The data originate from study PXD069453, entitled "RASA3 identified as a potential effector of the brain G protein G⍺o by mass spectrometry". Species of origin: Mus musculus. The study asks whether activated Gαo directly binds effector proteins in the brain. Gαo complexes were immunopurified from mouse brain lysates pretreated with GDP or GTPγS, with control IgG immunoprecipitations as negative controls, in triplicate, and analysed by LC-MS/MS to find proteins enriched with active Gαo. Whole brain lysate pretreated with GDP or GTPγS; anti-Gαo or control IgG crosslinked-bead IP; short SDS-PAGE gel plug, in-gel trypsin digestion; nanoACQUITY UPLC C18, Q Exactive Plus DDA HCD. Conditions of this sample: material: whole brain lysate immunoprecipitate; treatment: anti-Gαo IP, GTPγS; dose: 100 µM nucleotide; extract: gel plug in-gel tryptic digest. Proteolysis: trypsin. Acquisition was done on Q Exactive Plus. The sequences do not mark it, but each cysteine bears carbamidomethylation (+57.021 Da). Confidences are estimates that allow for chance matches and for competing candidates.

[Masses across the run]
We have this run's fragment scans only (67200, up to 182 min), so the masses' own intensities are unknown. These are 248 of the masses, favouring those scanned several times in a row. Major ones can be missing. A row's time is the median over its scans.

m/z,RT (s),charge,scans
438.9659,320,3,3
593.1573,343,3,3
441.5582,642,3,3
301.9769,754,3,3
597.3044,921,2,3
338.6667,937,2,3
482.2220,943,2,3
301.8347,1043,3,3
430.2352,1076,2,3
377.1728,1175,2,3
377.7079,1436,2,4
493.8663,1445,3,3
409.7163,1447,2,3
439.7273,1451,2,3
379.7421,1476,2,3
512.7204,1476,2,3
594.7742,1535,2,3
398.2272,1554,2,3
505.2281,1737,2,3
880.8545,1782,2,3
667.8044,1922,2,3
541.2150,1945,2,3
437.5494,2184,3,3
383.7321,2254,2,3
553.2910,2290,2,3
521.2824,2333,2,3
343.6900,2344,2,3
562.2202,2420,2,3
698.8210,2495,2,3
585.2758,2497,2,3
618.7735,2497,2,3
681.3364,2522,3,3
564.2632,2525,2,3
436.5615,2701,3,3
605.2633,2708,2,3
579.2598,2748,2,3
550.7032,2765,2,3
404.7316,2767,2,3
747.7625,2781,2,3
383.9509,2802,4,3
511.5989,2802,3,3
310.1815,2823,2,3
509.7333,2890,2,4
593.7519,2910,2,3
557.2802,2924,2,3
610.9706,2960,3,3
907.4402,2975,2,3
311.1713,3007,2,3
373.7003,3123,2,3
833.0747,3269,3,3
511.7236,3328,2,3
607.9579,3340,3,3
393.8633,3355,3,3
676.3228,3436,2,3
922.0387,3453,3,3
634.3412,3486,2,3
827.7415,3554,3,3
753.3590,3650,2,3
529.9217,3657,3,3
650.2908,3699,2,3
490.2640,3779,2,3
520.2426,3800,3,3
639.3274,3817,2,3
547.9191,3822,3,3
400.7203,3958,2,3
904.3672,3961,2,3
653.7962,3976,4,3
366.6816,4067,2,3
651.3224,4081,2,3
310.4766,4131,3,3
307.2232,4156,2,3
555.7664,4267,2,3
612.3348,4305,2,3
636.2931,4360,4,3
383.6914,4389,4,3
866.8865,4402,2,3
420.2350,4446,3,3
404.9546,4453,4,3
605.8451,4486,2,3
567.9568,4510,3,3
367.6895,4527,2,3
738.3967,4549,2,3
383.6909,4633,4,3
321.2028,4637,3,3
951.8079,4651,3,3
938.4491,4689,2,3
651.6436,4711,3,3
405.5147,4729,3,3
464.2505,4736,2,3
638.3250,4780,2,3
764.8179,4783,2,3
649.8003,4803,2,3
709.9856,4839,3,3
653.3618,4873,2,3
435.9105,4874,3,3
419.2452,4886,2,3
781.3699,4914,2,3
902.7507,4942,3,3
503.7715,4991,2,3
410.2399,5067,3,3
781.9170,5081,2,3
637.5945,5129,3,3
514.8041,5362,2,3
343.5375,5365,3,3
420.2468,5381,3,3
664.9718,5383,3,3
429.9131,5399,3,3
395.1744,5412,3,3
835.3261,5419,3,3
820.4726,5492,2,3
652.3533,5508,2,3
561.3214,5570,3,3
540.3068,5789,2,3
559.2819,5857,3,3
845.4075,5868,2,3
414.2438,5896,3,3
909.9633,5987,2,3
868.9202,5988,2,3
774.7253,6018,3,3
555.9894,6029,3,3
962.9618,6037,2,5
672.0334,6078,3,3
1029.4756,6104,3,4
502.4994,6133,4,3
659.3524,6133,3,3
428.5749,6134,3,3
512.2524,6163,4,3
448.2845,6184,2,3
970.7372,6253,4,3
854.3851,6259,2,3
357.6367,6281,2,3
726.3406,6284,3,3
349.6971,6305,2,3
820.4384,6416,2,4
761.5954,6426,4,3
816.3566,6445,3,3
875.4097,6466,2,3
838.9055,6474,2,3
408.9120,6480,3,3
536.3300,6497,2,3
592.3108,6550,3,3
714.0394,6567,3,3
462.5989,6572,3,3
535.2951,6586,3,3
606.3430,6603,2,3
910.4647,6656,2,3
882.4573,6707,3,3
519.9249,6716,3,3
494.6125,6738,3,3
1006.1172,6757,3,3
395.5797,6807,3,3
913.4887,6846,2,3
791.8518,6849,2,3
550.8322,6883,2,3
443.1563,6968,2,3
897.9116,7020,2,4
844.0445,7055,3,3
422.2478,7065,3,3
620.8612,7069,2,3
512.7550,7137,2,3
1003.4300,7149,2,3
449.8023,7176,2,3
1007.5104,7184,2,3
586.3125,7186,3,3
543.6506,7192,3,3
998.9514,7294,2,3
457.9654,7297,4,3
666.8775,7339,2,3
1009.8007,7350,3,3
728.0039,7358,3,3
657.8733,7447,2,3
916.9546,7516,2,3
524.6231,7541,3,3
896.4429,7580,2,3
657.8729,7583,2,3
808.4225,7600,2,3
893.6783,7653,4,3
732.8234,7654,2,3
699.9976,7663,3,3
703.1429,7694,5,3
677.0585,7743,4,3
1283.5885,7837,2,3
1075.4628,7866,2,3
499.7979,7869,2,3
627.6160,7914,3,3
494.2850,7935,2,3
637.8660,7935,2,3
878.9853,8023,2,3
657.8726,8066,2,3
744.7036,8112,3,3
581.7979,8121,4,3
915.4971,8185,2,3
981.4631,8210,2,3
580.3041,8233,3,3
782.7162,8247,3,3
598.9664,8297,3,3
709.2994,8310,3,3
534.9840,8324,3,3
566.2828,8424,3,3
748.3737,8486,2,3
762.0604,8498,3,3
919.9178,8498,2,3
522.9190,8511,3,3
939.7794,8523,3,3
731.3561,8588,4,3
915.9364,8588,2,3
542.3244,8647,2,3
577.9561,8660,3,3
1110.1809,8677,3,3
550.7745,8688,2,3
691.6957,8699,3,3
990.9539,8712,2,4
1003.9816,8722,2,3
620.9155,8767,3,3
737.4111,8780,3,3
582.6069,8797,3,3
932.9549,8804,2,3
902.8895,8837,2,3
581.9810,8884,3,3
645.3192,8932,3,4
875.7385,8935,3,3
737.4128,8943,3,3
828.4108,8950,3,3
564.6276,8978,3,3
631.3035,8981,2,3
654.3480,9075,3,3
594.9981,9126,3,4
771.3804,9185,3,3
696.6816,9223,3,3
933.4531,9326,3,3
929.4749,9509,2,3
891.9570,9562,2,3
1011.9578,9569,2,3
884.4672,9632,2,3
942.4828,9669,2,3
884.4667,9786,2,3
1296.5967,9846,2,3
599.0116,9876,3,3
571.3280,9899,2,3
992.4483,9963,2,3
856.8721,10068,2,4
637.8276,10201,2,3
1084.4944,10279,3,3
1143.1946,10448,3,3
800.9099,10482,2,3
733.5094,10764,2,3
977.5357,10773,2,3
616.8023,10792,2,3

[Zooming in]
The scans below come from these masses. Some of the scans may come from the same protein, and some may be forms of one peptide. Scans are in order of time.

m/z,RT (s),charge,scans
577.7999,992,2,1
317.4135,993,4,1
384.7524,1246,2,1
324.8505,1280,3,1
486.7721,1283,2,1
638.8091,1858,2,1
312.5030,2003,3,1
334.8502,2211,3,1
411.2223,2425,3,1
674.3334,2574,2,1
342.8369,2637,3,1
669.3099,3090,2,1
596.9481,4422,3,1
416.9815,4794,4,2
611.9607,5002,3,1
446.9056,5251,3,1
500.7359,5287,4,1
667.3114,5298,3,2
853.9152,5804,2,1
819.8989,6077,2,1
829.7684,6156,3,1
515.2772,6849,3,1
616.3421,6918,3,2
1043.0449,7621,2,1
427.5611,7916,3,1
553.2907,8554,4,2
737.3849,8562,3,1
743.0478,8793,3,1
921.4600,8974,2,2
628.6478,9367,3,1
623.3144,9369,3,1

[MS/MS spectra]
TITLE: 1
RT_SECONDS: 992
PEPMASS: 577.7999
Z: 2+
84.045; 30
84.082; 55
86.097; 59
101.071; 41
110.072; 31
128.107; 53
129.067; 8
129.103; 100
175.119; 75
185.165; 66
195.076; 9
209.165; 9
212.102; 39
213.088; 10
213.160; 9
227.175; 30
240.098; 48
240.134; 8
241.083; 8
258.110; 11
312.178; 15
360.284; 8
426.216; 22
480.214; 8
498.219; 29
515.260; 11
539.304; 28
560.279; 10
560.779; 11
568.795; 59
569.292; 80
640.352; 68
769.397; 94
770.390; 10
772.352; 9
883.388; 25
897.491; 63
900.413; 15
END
Candidates:
1. QEKETLNHR (secure)
Fragment assignments:
84.045,Imm-E-H2O
84.082,Imm-K-NH3
86.097,Imm-L/I
101.071,a1
110.072,Imm-H
175.119,y1
240.098,b2-H2O
241.083,b2-NH3
258.110,b2
312.178,y2
426.216,y3
498.219,b4-NH3
539.304,y4
568.795,prec-H2O 2+
569.292,prec-NH3 2+
640.352,y5
769.397,y6
897.491,y7

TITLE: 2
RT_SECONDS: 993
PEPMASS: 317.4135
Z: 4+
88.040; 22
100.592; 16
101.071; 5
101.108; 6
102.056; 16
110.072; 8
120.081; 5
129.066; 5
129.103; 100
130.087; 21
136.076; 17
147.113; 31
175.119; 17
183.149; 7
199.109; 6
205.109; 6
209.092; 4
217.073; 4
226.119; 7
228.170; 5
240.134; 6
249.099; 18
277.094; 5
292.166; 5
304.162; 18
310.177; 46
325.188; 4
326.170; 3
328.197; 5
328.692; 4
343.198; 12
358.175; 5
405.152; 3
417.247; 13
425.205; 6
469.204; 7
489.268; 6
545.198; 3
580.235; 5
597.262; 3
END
Candidates:
1. KVDEQNKDYK (secure)
Fragment assignments:
88.040,Imm-D
101.071,Imm-Q
101.108,a1
102.056,Imm-E
129.103,y1-H2O
130.087,y1-NH3
136.076,Imm-Y
147.113,y1
228.170,b2
292.166,y2-H2O
310.177,y2
325.188,b3-H2O
326.170,b3-NH3
343.198,b3
358.175,int(NKD)
425.205,y3

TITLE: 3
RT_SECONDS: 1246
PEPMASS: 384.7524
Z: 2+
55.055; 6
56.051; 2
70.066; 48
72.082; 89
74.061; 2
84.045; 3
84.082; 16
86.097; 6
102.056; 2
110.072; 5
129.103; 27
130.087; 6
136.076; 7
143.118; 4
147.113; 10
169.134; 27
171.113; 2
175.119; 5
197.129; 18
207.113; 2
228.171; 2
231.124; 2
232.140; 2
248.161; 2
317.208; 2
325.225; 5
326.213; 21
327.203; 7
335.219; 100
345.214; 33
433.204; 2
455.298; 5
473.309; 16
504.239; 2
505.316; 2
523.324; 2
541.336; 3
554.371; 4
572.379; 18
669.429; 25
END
Candidates:
1. VPVKPTK (secure)
Fragment assignments:
70.066,Imm-P
72.082,Imm-V
74.061,Imm-T
84.082,Imm-K-NH3
129.103,y1-H2O
130.087,y1-NH3
147.113,y1
169.134,a2
197.129,b2
228.171,int(VK)
248.161,y2
325.225,int(PVK)
326.213,y6-H2O 2+
327.203,y3-H2O
335.219,y6 2+
345.214,y3
455.298,y4-H2O
473.309,y4
523.324,int(PVKPT)
554.371,y5-H2O
572.379,y5
669.429,y6

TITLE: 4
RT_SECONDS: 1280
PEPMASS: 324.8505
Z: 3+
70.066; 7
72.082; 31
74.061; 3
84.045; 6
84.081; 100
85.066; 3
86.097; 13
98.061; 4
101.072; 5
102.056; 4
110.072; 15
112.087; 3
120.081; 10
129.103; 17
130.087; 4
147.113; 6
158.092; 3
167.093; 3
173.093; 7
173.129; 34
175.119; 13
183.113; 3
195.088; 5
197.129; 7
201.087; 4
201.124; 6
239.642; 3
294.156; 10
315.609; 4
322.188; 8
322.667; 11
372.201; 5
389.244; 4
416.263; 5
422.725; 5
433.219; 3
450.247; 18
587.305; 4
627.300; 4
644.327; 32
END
Candidates:
1. KTVGHQFR (secure)
Fragment assignments:
72.082,Imm-V
74.061,Imm-T
84.045,Imm-Q-NH3
84.081,Imm-K-NH3
101.072,Imm-Q
110.072,Imm-H
112.087,Imm-R-NH3
120.081,Imm-F
158.092,y1-NH3
167.093,int(GH-CO)
173.129,int(TV-CO)
175.119,y1
183.113,int(TV-H2O)
195.088,int(GH)
201.124,int(TV)
294.156,y4 2+
322.188,y2
322.667,y5 2+
372.201,y6 2+
422.725,y7 2+
433.219,y3-NH3
450.247,y3
587.305,y4
627.300,y5-NH3
644.327,y5

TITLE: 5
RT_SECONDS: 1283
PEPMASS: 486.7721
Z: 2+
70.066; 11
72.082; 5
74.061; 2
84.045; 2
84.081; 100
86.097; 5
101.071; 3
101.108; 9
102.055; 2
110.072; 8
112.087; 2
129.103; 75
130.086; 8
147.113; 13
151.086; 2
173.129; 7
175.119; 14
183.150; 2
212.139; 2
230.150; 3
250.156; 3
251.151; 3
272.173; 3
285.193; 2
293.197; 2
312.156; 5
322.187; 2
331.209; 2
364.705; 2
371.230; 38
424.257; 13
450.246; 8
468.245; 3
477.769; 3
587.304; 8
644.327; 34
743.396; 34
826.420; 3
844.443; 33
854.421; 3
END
Same neutral mass as scan 4, in a different charge state and at about the same time. The peaks in common include scan 4's y1, y2, y3, y4 and y5.
Candidates:
1. KTVGHQFR (secure)
Fragment assignments:
72.082,Imm-V
74.061,Imm-T
84.045,Imm-Q-NH3
84.081,Imm-K-NH3
101.071,Imm-Q
101.108,a1
110.072,Imm-H
112.087,Imm-R-NH3
175.119,y1
212.139,b2-H2O
230.150,b2
322.187,y2
450.246,y3
477.769,prec-H2O 2+
587.304,y4
644.327,y5
743.396,y6
844.443,y7

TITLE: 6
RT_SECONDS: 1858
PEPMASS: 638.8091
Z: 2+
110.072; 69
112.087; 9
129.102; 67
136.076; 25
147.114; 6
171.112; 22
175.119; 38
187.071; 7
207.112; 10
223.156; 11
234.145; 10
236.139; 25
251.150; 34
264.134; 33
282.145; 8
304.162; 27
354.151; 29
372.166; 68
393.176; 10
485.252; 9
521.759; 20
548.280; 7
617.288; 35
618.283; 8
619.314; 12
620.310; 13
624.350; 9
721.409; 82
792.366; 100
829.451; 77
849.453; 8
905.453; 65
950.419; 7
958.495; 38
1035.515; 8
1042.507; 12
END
Candidates:
1. AYHLACKEER (secure)
Fragment assignments:
110.072,Imm-H
112.087,Imm-R-NH3
136.076,Imm-Y
175.119,y1
207.112,a2
223.156,int(HL-CO)
251.150,int(HL)
304.162,y2
372.166,b3
485.252,b4
521.759,y8 2+
792.366,y6
905.453,y7
1042.507,y8

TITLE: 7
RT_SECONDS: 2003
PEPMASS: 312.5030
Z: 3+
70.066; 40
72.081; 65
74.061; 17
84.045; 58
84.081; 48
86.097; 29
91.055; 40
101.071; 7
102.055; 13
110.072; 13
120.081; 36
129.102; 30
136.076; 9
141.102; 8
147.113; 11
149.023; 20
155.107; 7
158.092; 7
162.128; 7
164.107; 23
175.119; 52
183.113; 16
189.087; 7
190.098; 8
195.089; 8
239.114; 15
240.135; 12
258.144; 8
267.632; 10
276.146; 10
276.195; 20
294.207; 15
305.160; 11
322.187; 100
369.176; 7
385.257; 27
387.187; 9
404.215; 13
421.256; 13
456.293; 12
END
Candidates:
1. KEEQVFR (secure)
Fragment assignments:
72.081,Imm-V
84.045,Imm-E-H2O
84.081,Imm-K-NH3
101.071,Imm-Q
102.055,Imm-E
120.081,Imm-F
158.092,y1-NH3
175.119,y1
240.135,b2-H2O
258.144,b2
305.160,y2-NH3
322.187,y2
369.176,b3-H2O
387.187,b3
421.256,y3

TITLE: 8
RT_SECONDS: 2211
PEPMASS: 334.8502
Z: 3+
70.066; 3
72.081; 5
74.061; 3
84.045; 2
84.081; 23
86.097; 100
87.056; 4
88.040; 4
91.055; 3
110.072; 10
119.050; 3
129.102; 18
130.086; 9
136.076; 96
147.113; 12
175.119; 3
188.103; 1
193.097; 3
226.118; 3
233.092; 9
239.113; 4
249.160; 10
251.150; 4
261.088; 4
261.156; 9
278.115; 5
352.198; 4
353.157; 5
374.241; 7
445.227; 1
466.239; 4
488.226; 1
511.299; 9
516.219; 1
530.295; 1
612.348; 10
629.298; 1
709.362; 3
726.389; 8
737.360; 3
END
Candidates:
1. LYNTHLNK (secure)
Fragment assignments:
74.061,y1 2+
84.081,Imm-K-NH3
86.097,Imm-L/I
87.056,Imm-N
110.072,Imm-H
129.102,y1-H2O
130.086,y1-NH3
136.076,Imm-Y
147.113,y1
239.113,int(TH)
249.160,a2
251.150,int(HL)
261.156,y2
278.115,int(YN)
352.198,int(THL)
353.157,int(NTH)
374.241,y3
445.227,y7 2+
466.239,int(NTHL)
511.299,y4
516.219,int(YNTH)
612.348,y5
629.298,b5
709.362,y6-NH3
726.389,y6

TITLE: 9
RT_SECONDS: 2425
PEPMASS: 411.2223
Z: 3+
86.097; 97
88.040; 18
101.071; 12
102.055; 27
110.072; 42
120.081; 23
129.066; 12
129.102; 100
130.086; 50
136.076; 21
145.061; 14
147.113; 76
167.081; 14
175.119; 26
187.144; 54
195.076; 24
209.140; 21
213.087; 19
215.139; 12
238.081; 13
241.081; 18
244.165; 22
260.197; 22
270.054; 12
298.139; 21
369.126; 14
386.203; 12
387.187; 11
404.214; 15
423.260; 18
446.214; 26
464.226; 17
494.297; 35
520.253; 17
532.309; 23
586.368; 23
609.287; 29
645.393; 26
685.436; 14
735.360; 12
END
Candidates:
1. EENTLLKQEK (probable)
Fragment assignments:
86.097,Imm-L/I
101.071,Imm-Q
102.055,a1
129.102,y1-H2O
130.086,y1-NH3
147.113,y1
241.081,b2-H2O
386.203,y3-H2O
387.187,y3-NH3
404.214,y3
532.309,y4
645.393,y5

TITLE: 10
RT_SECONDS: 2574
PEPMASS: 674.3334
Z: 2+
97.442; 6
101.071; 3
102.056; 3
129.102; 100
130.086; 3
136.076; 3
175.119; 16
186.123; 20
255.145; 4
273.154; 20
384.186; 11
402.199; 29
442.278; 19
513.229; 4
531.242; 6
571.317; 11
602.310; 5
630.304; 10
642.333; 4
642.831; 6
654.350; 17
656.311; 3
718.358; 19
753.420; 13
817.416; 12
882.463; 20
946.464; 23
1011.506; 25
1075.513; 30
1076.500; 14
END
Candidates:
1. SGKEEVM[Oxidation]EGPLR (secure)
Fragment assignments:
102.056,Imm-E
175.119,y1
186.123,int(GK)
255.145,b3-H2O
273.154,b3
384.186,b4-H2O
402.199,b4
442.278,y4
513.229,b5-H2O
531.242,b5
571.317,y5
602.310,y10 2+
630.304,b6
642.333,prec-CH4SO 2+
642.831,prec-CH4SO 2+ 13C
718.358,y6
753.420,y7-CH4SO
817.416,y7
882.463,y8-CH4SO
946.464,y8
1011.506,y9-CH4SO
1075.513,y9

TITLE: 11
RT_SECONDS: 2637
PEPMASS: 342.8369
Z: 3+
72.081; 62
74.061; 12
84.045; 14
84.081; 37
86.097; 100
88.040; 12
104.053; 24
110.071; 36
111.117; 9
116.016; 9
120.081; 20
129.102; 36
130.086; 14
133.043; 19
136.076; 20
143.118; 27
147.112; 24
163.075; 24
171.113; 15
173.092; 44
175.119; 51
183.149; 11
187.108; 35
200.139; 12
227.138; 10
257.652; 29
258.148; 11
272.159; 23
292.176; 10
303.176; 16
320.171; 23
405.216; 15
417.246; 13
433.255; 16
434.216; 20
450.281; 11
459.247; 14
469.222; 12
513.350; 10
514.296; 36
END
Candidates:
1. RYLCMQR (secure)
Fragment assignments:
84.045,Imm-Q-NH3
86.097,Imm-L/I
104.053,Imm-M
133.043,Imm-C(cam)
136.076,Imm-Y
175.119,y1
292.176,a2
303.176,y2
320.171,b2
433.255,b3
434.216,y3

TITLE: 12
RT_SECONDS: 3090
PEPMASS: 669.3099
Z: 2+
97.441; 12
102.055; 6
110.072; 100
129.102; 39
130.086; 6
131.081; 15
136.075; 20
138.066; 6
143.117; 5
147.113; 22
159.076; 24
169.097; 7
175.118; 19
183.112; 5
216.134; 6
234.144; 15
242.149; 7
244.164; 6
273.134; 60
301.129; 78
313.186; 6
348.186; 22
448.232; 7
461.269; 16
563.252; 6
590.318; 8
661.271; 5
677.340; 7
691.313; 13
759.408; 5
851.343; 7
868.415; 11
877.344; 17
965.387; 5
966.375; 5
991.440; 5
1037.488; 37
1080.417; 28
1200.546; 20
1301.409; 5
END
Candidates:
1. HYSCISELNSK (secure)
Fragment assignments:
102.055,Imm-E
110.072,Imm-H
129.102,y1-H2O
130.086,y1-NH3
136.075,Imm-Y
147.113,y1
216.134,y2-H2O
234.144,y2
273.134,a2
301.129,b2
348.186,y3
461.269,y4
590.318,y5
661.271,b5
677.340,y6
877.344,b7
1037.488,y9
1200.546,y10

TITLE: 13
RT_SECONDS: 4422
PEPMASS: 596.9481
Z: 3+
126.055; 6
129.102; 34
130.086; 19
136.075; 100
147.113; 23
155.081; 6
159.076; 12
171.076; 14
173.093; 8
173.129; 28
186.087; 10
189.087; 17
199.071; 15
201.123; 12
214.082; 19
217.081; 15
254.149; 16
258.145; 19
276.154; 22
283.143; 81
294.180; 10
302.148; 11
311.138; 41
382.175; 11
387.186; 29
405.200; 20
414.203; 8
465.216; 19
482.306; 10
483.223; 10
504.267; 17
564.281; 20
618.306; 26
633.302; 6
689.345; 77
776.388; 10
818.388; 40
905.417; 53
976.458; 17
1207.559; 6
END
Candidates:
1. YFATVSGSASEANVEEK (secure)
Fragment assignments:
129.102,y1-H2O
130.086,y1-NH3
136.075,Imm-Y
147.113,y1
155.081,int(AT-H2O)
159.076,int(SA)
173.093,int(AT)
173.129,int(TV-CO)
186.087,int(AN)
189.087,int(SE-CO)
199.071,int(SE-H2O)
201.123,int(TV)
217.081,int(SE)
258.145,y2-H2O
276.154,y2
283.143,a2
311.138,b2
382.175,b3
387.186,y3-H2O
405.200,y3
465.216,b4-H2O
483.223,b4
504.267,y4
564.281,b5-H2O
618.306,y5
689.345,y6
818.388,y7
905.417,y8
976.458,y9

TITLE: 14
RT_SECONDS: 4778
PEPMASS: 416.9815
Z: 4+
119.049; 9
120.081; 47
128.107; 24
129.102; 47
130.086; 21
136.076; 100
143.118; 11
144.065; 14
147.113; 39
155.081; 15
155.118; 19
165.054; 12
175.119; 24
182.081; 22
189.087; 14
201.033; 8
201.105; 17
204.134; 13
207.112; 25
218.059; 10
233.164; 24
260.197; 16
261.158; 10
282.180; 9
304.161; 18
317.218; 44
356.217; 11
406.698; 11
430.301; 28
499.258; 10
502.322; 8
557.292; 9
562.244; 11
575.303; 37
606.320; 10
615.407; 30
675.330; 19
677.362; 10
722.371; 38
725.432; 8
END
Candidates:
1. MKDKGEIAQAYIGLK (probable)
Fragment assignments:
129.102,y1-H2O
130.086,y1-NH3
136.076,Imm-Y
147.113,y1
260.197,y2
317.218,y3
430.301,y4

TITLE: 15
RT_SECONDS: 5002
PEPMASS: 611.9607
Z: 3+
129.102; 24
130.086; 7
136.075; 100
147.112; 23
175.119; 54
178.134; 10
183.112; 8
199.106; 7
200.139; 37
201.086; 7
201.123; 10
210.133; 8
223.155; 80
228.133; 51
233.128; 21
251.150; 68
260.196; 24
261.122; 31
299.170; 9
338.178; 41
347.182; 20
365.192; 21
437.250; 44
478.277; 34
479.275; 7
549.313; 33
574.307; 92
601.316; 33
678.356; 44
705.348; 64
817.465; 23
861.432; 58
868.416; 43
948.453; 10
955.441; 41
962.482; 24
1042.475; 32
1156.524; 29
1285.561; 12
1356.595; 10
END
Candidates:
1. HLNLAENSSYMHVYR (secure)
Fragment assignments:
136.075,Imm-Y
175.119,y1
200.139,int(LN-CO)
201.086,int(AE)
223.155,a2
228.133,int(LN)
251.150,b2
299.170,int(NLA)
338.178,y2
347.182,b3-H2O
365.192,b3
437.250,y3
478.277,b4
549.313,b5
574.307,y4
678.356,b6
705.348,y5
868.416,y6
948.453,b9-H2O
955.441,y7
1042.475,y8
1156.524,y9
1285.561,y10
1356.595,y11

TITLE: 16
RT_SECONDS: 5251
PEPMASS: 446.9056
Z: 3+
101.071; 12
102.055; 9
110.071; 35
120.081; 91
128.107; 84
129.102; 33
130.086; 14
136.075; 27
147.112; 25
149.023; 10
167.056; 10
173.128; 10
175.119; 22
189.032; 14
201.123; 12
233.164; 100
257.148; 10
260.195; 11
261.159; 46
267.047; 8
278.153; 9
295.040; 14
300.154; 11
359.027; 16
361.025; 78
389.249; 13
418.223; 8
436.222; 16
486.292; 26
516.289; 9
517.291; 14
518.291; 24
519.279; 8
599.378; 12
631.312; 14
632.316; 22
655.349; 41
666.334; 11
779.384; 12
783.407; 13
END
Candidates:
1. [Acetyl]-IEASLQHEITR (favoured)
Fragment assignments:
101.071,Imm-Q
102.055,Imm-E
110.071,Imm-H
128.107,a1
175.119,y1
257.148,a2
389.249,y3
518.291,y4
655.349,y5
783.407,y6

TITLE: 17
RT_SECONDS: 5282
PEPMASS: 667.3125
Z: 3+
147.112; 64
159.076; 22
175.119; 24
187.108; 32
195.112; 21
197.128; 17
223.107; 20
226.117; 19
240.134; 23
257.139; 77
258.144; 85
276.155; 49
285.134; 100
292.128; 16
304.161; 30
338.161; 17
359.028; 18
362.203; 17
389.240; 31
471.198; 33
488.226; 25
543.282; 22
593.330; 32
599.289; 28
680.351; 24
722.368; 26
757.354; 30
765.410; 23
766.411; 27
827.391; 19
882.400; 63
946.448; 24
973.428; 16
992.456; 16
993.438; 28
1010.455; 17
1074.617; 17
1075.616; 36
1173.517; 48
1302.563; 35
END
Candidates:
1. HFADKVEYQCEGFLEK (secure)
Fragment assignments:
147.112,y1
257.139,a2
258.144,y2-H2O
276.155,y2
285.134,b2
292.128,int(YQ)
338.161,b3-H2O
389.240,y3
471.198,b4
593.330,y5
599.289,b5
680.351,b6-H2O
722.368,y6
827.391,b7
882.400,y7
973.428,b8-NH3
992.456,y8-H2O
993.438,y8-NH3
1010.455,y8
1173.517,y9
1302.563,y10

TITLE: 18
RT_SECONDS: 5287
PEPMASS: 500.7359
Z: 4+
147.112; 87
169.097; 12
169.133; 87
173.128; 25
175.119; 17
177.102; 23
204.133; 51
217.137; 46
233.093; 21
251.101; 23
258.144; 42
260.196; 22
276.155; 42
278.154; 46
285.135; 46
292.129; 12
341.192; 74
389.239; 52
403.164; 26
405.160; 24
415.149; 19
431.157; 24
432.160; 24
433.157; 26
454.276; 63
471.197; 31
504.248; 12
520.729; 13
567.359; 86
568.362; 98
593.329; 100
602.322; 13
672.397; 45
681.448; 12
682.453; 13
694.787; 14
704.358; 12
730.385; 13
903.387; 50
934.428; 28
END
The same neutral mass as scan 17, in a different charge state and at about the same time. Shared peaks include scan 17's b2, b4, y1, y2, y3 and y5.
Candidates:
1. HFADKVEYQCEGFLEK (probable)
Fragment assignments:
147.112,y1
258.144,y2-H2O
276.155,y2
285.135,b2
389.239,y3
471.197,b4
593.329,y5
704.358,y6-H2O

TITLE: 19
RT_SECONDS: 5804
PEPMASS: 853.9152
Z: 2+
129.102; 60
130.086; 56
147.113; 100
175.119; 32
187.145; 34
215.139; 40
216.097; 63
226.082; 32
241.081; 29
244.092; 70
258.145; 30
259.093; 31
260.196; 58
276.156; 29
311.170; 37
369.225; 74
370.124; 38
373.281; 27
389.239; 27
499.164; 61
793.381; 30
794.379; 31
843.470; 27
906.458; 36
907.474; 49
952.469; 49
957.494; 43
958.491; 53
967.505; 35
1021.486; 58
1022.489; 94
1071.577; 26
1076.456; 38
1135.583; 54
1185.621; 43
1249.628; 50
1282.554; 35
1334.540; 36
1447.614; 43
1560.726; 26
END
Candidates:
1. LTNEN[Deamidated]LDLM[Oxidation]EQLEK (uncertain)
2. LTNENLDLM[Oxidation]EQLEK with an M+1 precursor (uncertain)
3. LTN[Deamidated]ENLDLM[Oxidation]EQLEK (outside chance)
Fragment assignments, assuming the first:
129.102,y1-H2O
130.086,y1-NH3
147.113,y1
187.145,a2
215.139,b2
258.145,y2-H2O
276.156,y2
311.170,b3-H2O
389.239,y3
793.381,y6
794.379,y6 13C
906.458,y7
957.494,y8-CH4SO
1021.486,y8
1560.726,b13

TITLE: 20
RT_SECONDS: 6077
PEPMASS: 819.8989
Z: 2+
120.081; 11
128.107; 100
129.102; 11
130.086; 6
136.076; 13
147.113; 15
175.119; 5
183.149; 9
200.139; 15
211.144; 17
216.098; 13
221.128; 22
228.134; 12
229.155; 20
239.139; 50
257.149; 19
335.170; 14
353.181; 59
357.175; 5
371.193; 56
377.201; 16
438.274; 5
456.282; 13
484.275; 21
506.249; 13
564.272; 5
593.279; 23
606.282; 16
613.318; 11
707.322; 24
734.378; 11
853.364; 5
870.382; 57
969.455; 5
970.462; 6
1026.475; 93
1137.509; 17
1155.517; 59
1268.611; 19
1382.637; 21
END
Candidates:
1. [Acetyl]-LTNLEGVYNSETEK (probable)
Fragment assignments:
128.107,a1
129.102,y1-H2O
130.086,y1-NH3
136.076,Imm-Y
147.113,y1
200.139,int(NL-CO)
216.098,int(TN)
228.134,int(NL)
229.155,a2
239.139,b2-H2O
257.149,b2
353.181,b3-H2O
357.175,int(NLE)
371.193,b3
377.201,y3
456.282,a4
484.275,b4
506.249,y4
593.279,y5
613.318,b5
707.322,y6
853.364,y7-NH3
870.382,y7
969.455,y8
970.462,y8 13C
1026.475,y9
1137.509,y10-H2O
1155.517,y10
1268.611,y11
1382.637,y12

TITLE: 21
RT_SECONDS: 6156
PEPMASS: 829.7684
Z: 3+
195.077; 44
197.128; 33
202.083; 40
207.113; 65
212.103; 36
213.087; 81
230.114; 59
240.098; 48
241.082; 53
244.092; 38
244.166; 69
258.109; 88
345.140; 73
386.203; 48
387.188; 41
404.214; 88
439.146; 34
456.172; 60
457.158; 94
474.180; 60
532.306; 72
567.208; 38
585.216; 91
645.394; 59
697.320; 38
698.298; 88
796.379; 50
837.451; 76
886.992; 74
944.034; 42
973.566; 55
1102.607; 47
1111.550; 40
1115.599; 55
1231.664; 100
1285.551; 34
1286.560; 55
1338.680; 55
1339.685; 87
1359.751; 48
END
Compared with scan 9, the neutral mass is about 1255.64 Da heavier. Shared peaks include that scan's y3, y4 and y5.
Candidates:
1. QETDQLVSNLKEENTLLKQEK (secure)
Fragment assignments:
202.083,int(SN)
230.114,a2
240.098,b2-H2O
241.082,b2-NH3
244.092,int(DQ)
258.109,b2
345.140,int(TDQ)
386.203,y3-H2O
387.188,y3-NH3
404.214,y3
456.172,b4-H2O
457.158,b4-NH3
474.180,b4
532.306,y4
585.216,b5-NH3
645.394,y5
697.320,b6-H2O
698.298,b6-NH3
796.379,b7-H2O
837.451,y14 2+
886.992,y15 2+
973.566,y8
1102.607,y9
1115.599,y19 2+
1231.664,y10
1359.751,y11

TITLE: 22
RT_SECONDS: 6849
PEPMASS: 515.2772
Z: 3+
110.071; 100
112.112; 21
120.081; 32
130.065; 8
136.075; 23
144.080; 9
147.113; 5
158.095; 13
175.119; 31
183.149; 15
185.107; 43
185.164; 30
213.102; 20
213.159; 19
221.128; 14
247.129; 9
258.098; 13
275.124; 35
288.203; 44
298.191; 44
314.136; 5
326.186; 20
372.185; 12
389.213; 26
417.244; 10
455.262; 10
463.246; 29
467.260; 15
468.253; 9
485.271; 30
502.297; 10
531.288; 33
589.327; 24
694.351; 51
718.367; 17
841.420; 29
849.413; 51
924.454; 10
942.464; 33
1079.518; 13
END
Candidates:
1. VLASNPIMESIGNAK (secure)
Fragment assignments:
147.113,y1
185.164,a2
213.159,b2
372.185,y4-NH3
389.213,y4
467.260,b5-H2O
485.271,b5
502.297,y5
589.327,y6
718.367,y7
849.413,y8

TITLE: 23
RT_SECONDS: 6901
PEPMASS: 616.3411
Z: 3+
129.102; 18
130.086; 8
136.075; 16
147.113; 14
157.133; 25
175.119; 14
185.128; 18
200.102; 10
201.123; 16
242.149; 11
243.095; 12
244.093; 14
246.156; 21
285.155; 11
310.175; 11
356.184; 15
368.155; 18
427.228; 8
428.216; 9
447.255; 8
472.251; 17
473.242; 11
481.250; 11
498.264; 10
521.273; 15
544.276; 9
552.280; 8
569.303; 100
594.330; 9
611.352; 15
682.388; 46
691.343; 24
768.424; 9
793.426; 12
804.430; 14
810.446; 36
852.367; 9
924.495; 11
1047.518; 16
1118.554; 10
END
Candidates:
1. QQQLLAQNLQLPPEAR (secure)
Fragment assignments:
157.133,int(LA-CO)
175.119,y1
185.128,int(LA)
200.102,int(AQ)
242.149,int(QL)
246.156,y2
285.155,y5 2+
368.155,b3-NH3
427.228,int(LAQN)
472.251,y4
498.264,b4
552.280,y5-NH3
569.303,y5
594.330,b5-NH3
611.352,b5
682.388,b6
793.426,b7-NH3
810.446,b7
924.495,b8

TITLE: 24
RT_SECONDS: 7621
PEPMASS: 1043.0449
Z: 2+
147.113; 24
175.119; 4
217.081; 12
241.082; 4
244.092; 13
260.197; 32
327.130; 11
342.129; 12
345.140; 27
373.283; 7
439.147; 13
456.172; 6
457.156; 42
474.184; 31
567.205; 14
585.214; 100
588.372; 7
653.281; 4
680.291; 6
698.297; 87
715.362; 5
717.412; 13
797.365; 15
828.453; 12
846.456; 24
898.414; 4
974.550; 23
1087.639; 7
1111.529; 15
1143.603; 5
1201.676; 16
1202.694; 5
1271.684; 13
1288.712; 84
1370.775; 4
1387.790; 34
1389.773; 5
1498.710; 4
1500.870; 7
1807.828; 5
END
Candidates:
1. [Gln->pyro-Glu]-QETDQLVSNLKEENTLLK (probable)
Fragment assignments:
147.113,y1
217.081,int(TD)
241.082,b2
244.092,int(DQ)
260.197,y2
327.130,int(TDQ-H2O)
342.129,b3
345.140,int(TDQ)
373.283,y3
439.147,b4-H2O
457.156,b4
474.184,int(ETDQ)
567.205,b5-H2O
585.214,b5
588.372,y5
680.291,b6-H2O
698.297,b6
717.412,y6
797.365,b7
828.453,y7-H2O
846.456,y7
974.550,y8
1087.639,y9
1111.529,b10
1201.676,y10
1271.684,y11-NH3
1288.712,y11
1387.790,y12
1500.870,y13

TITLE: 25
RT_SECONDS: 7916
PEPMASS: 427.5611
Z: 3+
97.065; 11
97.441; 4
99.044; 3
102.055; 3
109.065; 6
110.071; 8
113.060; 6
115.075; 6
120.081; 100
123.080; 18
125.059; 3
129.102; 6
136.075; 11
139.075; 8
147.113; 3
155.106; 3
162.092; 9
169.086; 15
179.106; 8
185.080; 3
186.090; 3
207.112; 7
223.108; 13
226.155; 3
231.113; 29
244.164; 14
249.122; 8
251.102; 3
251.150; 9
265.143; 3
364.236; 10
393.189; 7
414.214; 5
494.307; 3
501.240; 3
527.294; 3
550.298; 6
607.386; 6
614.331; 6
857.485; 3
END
Candidates:
1. EFFSYLHLPK (secure)
Fragment assignments:
102.055,a1
110.071,Imm-H
120.081,Imm-F
129.102,y1-H2O
136.075,Imm-Y
147.113,y1
223.108,int(SY-CO)
226.155,y2-H2O
244.164,y2
249.122,a2
251.102,int(SY)
251.150,int(LH)
364.236,int(LHL)
414.214,int(YLH)
494.307,y4
527.294,int(YLHL)
607.386,y5
857.485,y7

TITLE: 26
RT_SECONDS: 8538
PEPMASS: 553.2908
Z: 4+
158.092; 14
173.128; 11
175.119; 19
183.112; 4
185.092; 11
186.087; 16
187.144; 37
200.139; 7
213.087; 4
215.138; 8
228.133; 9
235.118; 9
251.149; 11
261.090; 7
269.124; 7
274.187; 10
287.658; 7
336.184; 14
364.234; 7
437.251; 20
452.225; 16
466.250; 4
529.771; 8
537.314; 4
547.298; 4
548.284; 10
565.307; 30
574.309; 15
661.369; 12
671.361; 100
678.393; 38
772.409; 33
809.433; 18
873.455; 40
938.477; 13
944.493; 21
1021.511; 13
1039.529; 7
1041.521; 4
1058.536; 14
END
Candidates:
1. NSLHLLMETLNATTPHYVR (secure)
Fragment assignments:
158.092,y1-NH3
175.119,y1
186.087,int(NA)
187.144,int(TL-CO)
200.139,int(LN-CO)
215.138,int(TL)
228.133,int(LN)
235.118,int(PH)
251.149,int(LH)
261.090,int(ME)
274.187,y2
287.658,y4 2+
336.184,y5 2+
364.234,int(LHL)
437.251,y3
452.225,b4
529.771,y9 2+
537.314,a5
547.298,b5-H2O
548.284,b5-NH3
565.307,b5
574.309,y4
661.369,b6-NH3
671.361,y5
678.393,b6
772.409,y6
809.433,b7
873.455,y7
938.477,b8
944.493,y8
1021.511,b9-H2O
1039.529,b9
1058.536,y9

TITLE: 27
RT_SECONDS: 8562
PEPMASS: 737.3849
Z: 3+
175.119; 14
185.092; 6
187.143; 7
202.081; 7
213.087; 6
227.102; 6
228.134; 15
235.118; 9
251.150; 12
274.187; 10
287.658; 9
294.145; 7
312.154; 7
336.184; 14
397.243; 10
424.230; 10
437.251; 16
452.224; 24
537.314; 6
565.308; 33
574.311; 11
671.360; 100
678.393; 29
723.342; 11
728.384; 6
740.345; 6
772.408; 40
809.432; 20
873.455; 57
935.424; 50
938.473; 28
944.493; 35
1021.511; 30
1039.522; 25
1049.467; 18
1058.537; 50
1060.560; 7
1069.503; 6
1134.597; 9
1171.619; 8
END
The same neutral mass as scan 26, at another charge and at about the same time. Shared peaks include that scan's y4, y4 2+, y5, y5 2+, y6, y7, y8 and y9.
Candidates:
1. NSLHLLMETLNATTPHYVR (secure)
Fragment assignments:
175.119,y1
202.081,b2
228.134,int(LN)
235.118,int(PH)
251.150,int(LH)
274.187,y2
287.658,y4 2+
336.184,y5 2+
424.230,a4
437.251,y3
452.224,b4
537.314,a5
565.308,b5
574.311,y4
671.360,y5
678.393,b6
772.408,y6
809.432,b7
873.455,y7
938.473,b8
944.493,y8
1021.511,b9-H2O
1039.522,b9
1058.537,y9
1134.597,b10-H2O
1171.619,y10

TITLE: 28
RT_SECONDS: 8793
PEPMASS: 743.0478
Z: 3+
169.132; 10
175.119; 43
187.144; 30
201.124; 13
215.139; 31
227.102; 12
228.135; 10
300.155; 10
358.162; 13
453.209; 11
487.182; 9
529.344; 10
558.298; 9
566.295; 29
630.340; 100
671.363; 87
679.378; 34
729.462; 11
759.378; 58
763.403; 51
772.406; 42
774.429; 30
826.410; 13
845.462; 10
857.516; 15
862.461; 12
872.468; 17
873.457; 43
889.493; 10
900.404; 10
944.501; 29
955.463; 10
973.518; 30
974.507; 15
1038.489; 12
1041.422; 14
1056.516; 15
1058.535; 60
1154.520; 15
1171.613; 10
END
Against scan 26, the neutral mass is about 16.99 Da heavier. Shared peaks include that scan's y1, y5, y6, y7, y8 and y9. Moved by the same mass: scan 26's b7 to 826.410, b8 to 955.463, b9 to 1056.516.
Candidates:
1. N[Deamidated]SLHLLM[Oxidation]ETLNATTPHYVR (probable)
Fragment assignments:
175.119,y1
187.144,int(TL-CO)
201.124,int(SL)
215.139,int(TL)
228.135,int(LN)
300.155,int(TTP)
453.209,b4
566.295,b5
671.363,y5
679.378,b6
772.406,y6
826.410,b7
873.457,y7
944.501,y8
955.463,b8
1038.489,b9-H2O
1056.516,b9
1058.535,y9
1171.613,y10

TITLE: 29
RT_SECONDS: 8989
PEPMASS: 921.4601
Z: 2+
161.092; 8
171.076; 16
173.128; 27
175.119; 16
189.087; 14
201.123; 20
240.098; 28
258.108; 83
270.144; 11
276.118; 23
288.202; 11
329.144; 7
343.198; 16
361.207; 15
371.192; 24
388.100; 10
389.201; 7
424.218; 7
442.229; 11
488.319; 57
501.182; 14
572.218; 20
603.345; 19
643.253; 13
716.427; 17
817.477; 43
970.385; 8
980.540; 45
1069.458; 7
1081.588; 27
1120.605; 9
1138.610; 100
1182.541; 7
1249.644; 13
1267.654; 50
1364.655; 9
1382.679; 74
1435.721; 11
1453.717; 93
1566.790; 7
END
Candidates:
1. TSSIADEGTYTLDSILR (secure)
Fragment assignments:
161.092,a2
171.076,b2-H2O
173.128,int(SI-CO)
175.119,y1
189.087,b2
201.123,int(SI)
258.108,b3-H2O
276.118,b3
288.202,y2
361.207,a4
371.192,b4-H2O
389.201,b4
442.229,b5-H2O
488.319,y4
603.345,y5
716.427,y6
817.477,y7
980.540,y8
1081.588,y9
1120.605,y10-H2O
1138.610,y10
1249.644,y11-H2O
1267.654,y11
1364.655,y12-H2O
1382.679,y12
1453.717,y13
1566.790,y14

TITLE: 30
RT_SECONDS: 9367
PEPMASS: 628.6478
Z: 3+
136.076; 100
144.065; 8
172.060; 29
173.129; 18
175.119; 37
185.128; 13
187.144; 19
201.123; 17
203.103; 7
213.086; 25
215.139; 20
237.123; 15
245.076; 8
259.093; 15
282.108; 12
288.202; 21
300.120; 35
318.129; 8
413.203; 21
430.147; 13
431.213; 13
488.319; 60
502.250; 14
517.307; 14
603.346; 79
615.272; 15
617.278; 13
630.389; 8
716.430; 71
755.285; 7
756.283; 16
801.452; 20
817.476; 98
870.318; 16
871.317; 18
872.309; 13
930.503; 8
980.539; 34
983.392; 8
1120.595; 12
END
Relative to scan 29, this peptide measures about 42.02 Da heavier. Shared peaks include that scan's y1, y2, y4, y5, y6, y7 and y8. Moved by the same mass: that scan's b3 to 318.129, b4 to 431.213.
Candidates:
1. [Acetyl]-TSSIADEGTYTLDSILR (probable)
Fragment assignments:
136.076,Imm-Y
144.065,b1
173.129,int(SI-CO)
175.119,y1
185.128,int(IA)
187.144,int(TL-CO)
201.123,int(SI)
203.103,a2
213.086,b2-H2O
215.139,int(TL)
245.076,int(DE)
288.202,y2
300.120,b3-H2O
318.129,b3
413.203,b4-H2O
431.213,b4
488.319,y4
502.250,b5
603.346,y5
617.278,b6
716.430,y6
817.476,y7
980.539,y8
1120.595,y10-H2O

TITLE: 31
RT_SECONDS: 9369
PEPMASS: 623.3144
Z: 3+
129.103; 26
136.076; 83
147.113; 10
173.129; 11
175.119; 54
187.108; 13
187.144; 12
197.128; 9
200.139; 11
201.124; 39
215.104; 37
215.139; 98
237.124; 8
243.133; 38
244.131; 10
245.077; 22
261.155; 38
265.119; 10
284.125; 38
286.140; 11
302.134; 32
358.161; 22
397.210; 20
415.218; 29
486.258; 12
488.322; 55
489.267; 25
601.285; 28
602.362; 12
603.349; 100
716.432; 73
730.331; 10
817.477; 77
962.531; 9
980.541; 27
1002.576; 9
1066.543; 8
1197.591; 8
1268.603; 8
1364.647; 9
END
Against scan 29, this peptide measures about 26.02 Da heavier. Shared peaks include that scan's y1, y4, y5, y6, y7 and y8. Shifted by that mass: scan 29's b2 to 215.104, b3 to 302.134, b4 to 415.218.
Candidates:
1. [Delta:H(2)C(2)]-TSSIADEGTYTLDSILR (probable)
Fragment assignments:
136.076,Imm-Y
173.129,int(SI-CO)
175.119,y1
187.108,a2
187.144,int(TL-CO)
197.128,int(TL-H2O)
201.124,int(SI)
215.104,b2
215.139,int(TL)
237.124,int(TY-CO)
245.077,int(DE)
265.119,int(TY)
284.125,b3-H2O
302.134,b3
397.210,b4-H2O
415.218,b4
486.258,b5
488.322,y4
601.285,b6
603.349,y5
716.432,y6
730.331,b7
817.477,y7
962.531,y8-H2O
980.541,y8

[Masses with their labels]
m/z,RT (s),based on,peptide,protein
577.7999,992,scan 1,QEKETLNHR,Myo5a
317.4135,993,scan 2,KVDEQNKDYK,Myo5a
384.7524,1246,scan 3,VPVKPTK,Myo5a
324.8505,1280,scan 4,KTVGHQFR,Myo5a
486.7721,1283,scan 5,KTVGHQFR,Myo5a
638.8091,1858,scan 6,AYHLACKEER,Pacsin1
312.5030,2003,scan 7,KEEQVFR,Myo5a
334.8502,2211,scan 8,LYNTHLNK,Myo5a
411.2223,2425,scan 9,EENTLLKQEK,Myo5a
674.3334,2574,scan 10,SGKEEVM[Oxidation]EGPLR,Icam5
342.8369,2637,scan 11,RYLCMQR,Myo5a
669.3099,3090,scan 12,HYSCISELNSK,Vps50
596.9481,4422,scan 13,YFATVSGSASEANVEEK,Myo5a
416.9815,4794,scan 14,MKDKGEIAQAYIGLK,Myo5a
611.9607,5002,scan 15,HLNLAENSSYMHVYR,Pacsin1
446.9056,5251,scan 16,[Acetyl]-IEASLQHEITR (uncertain),"Myo5a, if the peptide is right"
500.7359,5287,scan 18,HFADKVEYQCEGFLEK,Myo5a
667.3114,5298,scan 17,HFADKVEYQCEGFLEK,Myo5a
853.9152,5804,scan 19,LTNEN[Deamidated]LDLM[Oxidation]EQLEK (modification uncertain),a variant or close relative of Myo5a
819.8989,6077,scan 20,[Acetyl]-LTNLEGVYNSETEK,Myo5a
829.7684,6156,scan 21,QETDQLVSNLKEENTLLKQEK,Myo5a
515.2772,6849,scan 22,VLASNPIMESIGNAK,Myo5a
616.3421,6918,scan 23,QQQLLAQNLQLPPEAR,Myo5a
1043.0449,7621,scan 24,[Gln->pyro-Glu]-QETDQLVSNLKEENTLLK,Myo5a
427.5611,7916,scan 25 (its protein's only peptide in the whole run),EFFSYLHLPK,N4bp3 (rests on one peptide)
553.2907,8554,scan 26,NSLHLLMETLNATTPHYVR,Myo5a
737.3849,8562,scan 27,NSLHLLMETLNATTPHYVR,Myo5a
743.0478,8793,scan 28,N[Deamidated]SLHLLM[Oxidation]ETLNATTPHYVR,Myo5a
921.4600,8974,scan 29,TSSIADEGTYTLDSILR,Myo5a
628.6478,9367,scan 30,[Acetyl]-TSSIADEGTYTLDSILR,Myo5a
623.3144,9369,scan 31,[Delta:H(2)C(2)]-TSSIADEGTYTLDSILR,Myo5a

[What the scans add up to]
- Scans 1, 2, 3, 4, 5, 7, 8, 9, 11, 13, 14, 17, 18, 19, 20, 21, 22, 23, 24, 26, 27, 28, 29, 30 and 31: 19 peptides of Unconventional myosin-Va (Myo5a, Q99104) or of its close relatives. Scan 16 may belong here too.
- Scans 6 and 15: 2 peptides of Protein kinase C and casein kinase substrate in neurons protein 1 (Pacsin1, Q61644). These scans cover residues 156-165 and 252-266 of its 441 residues.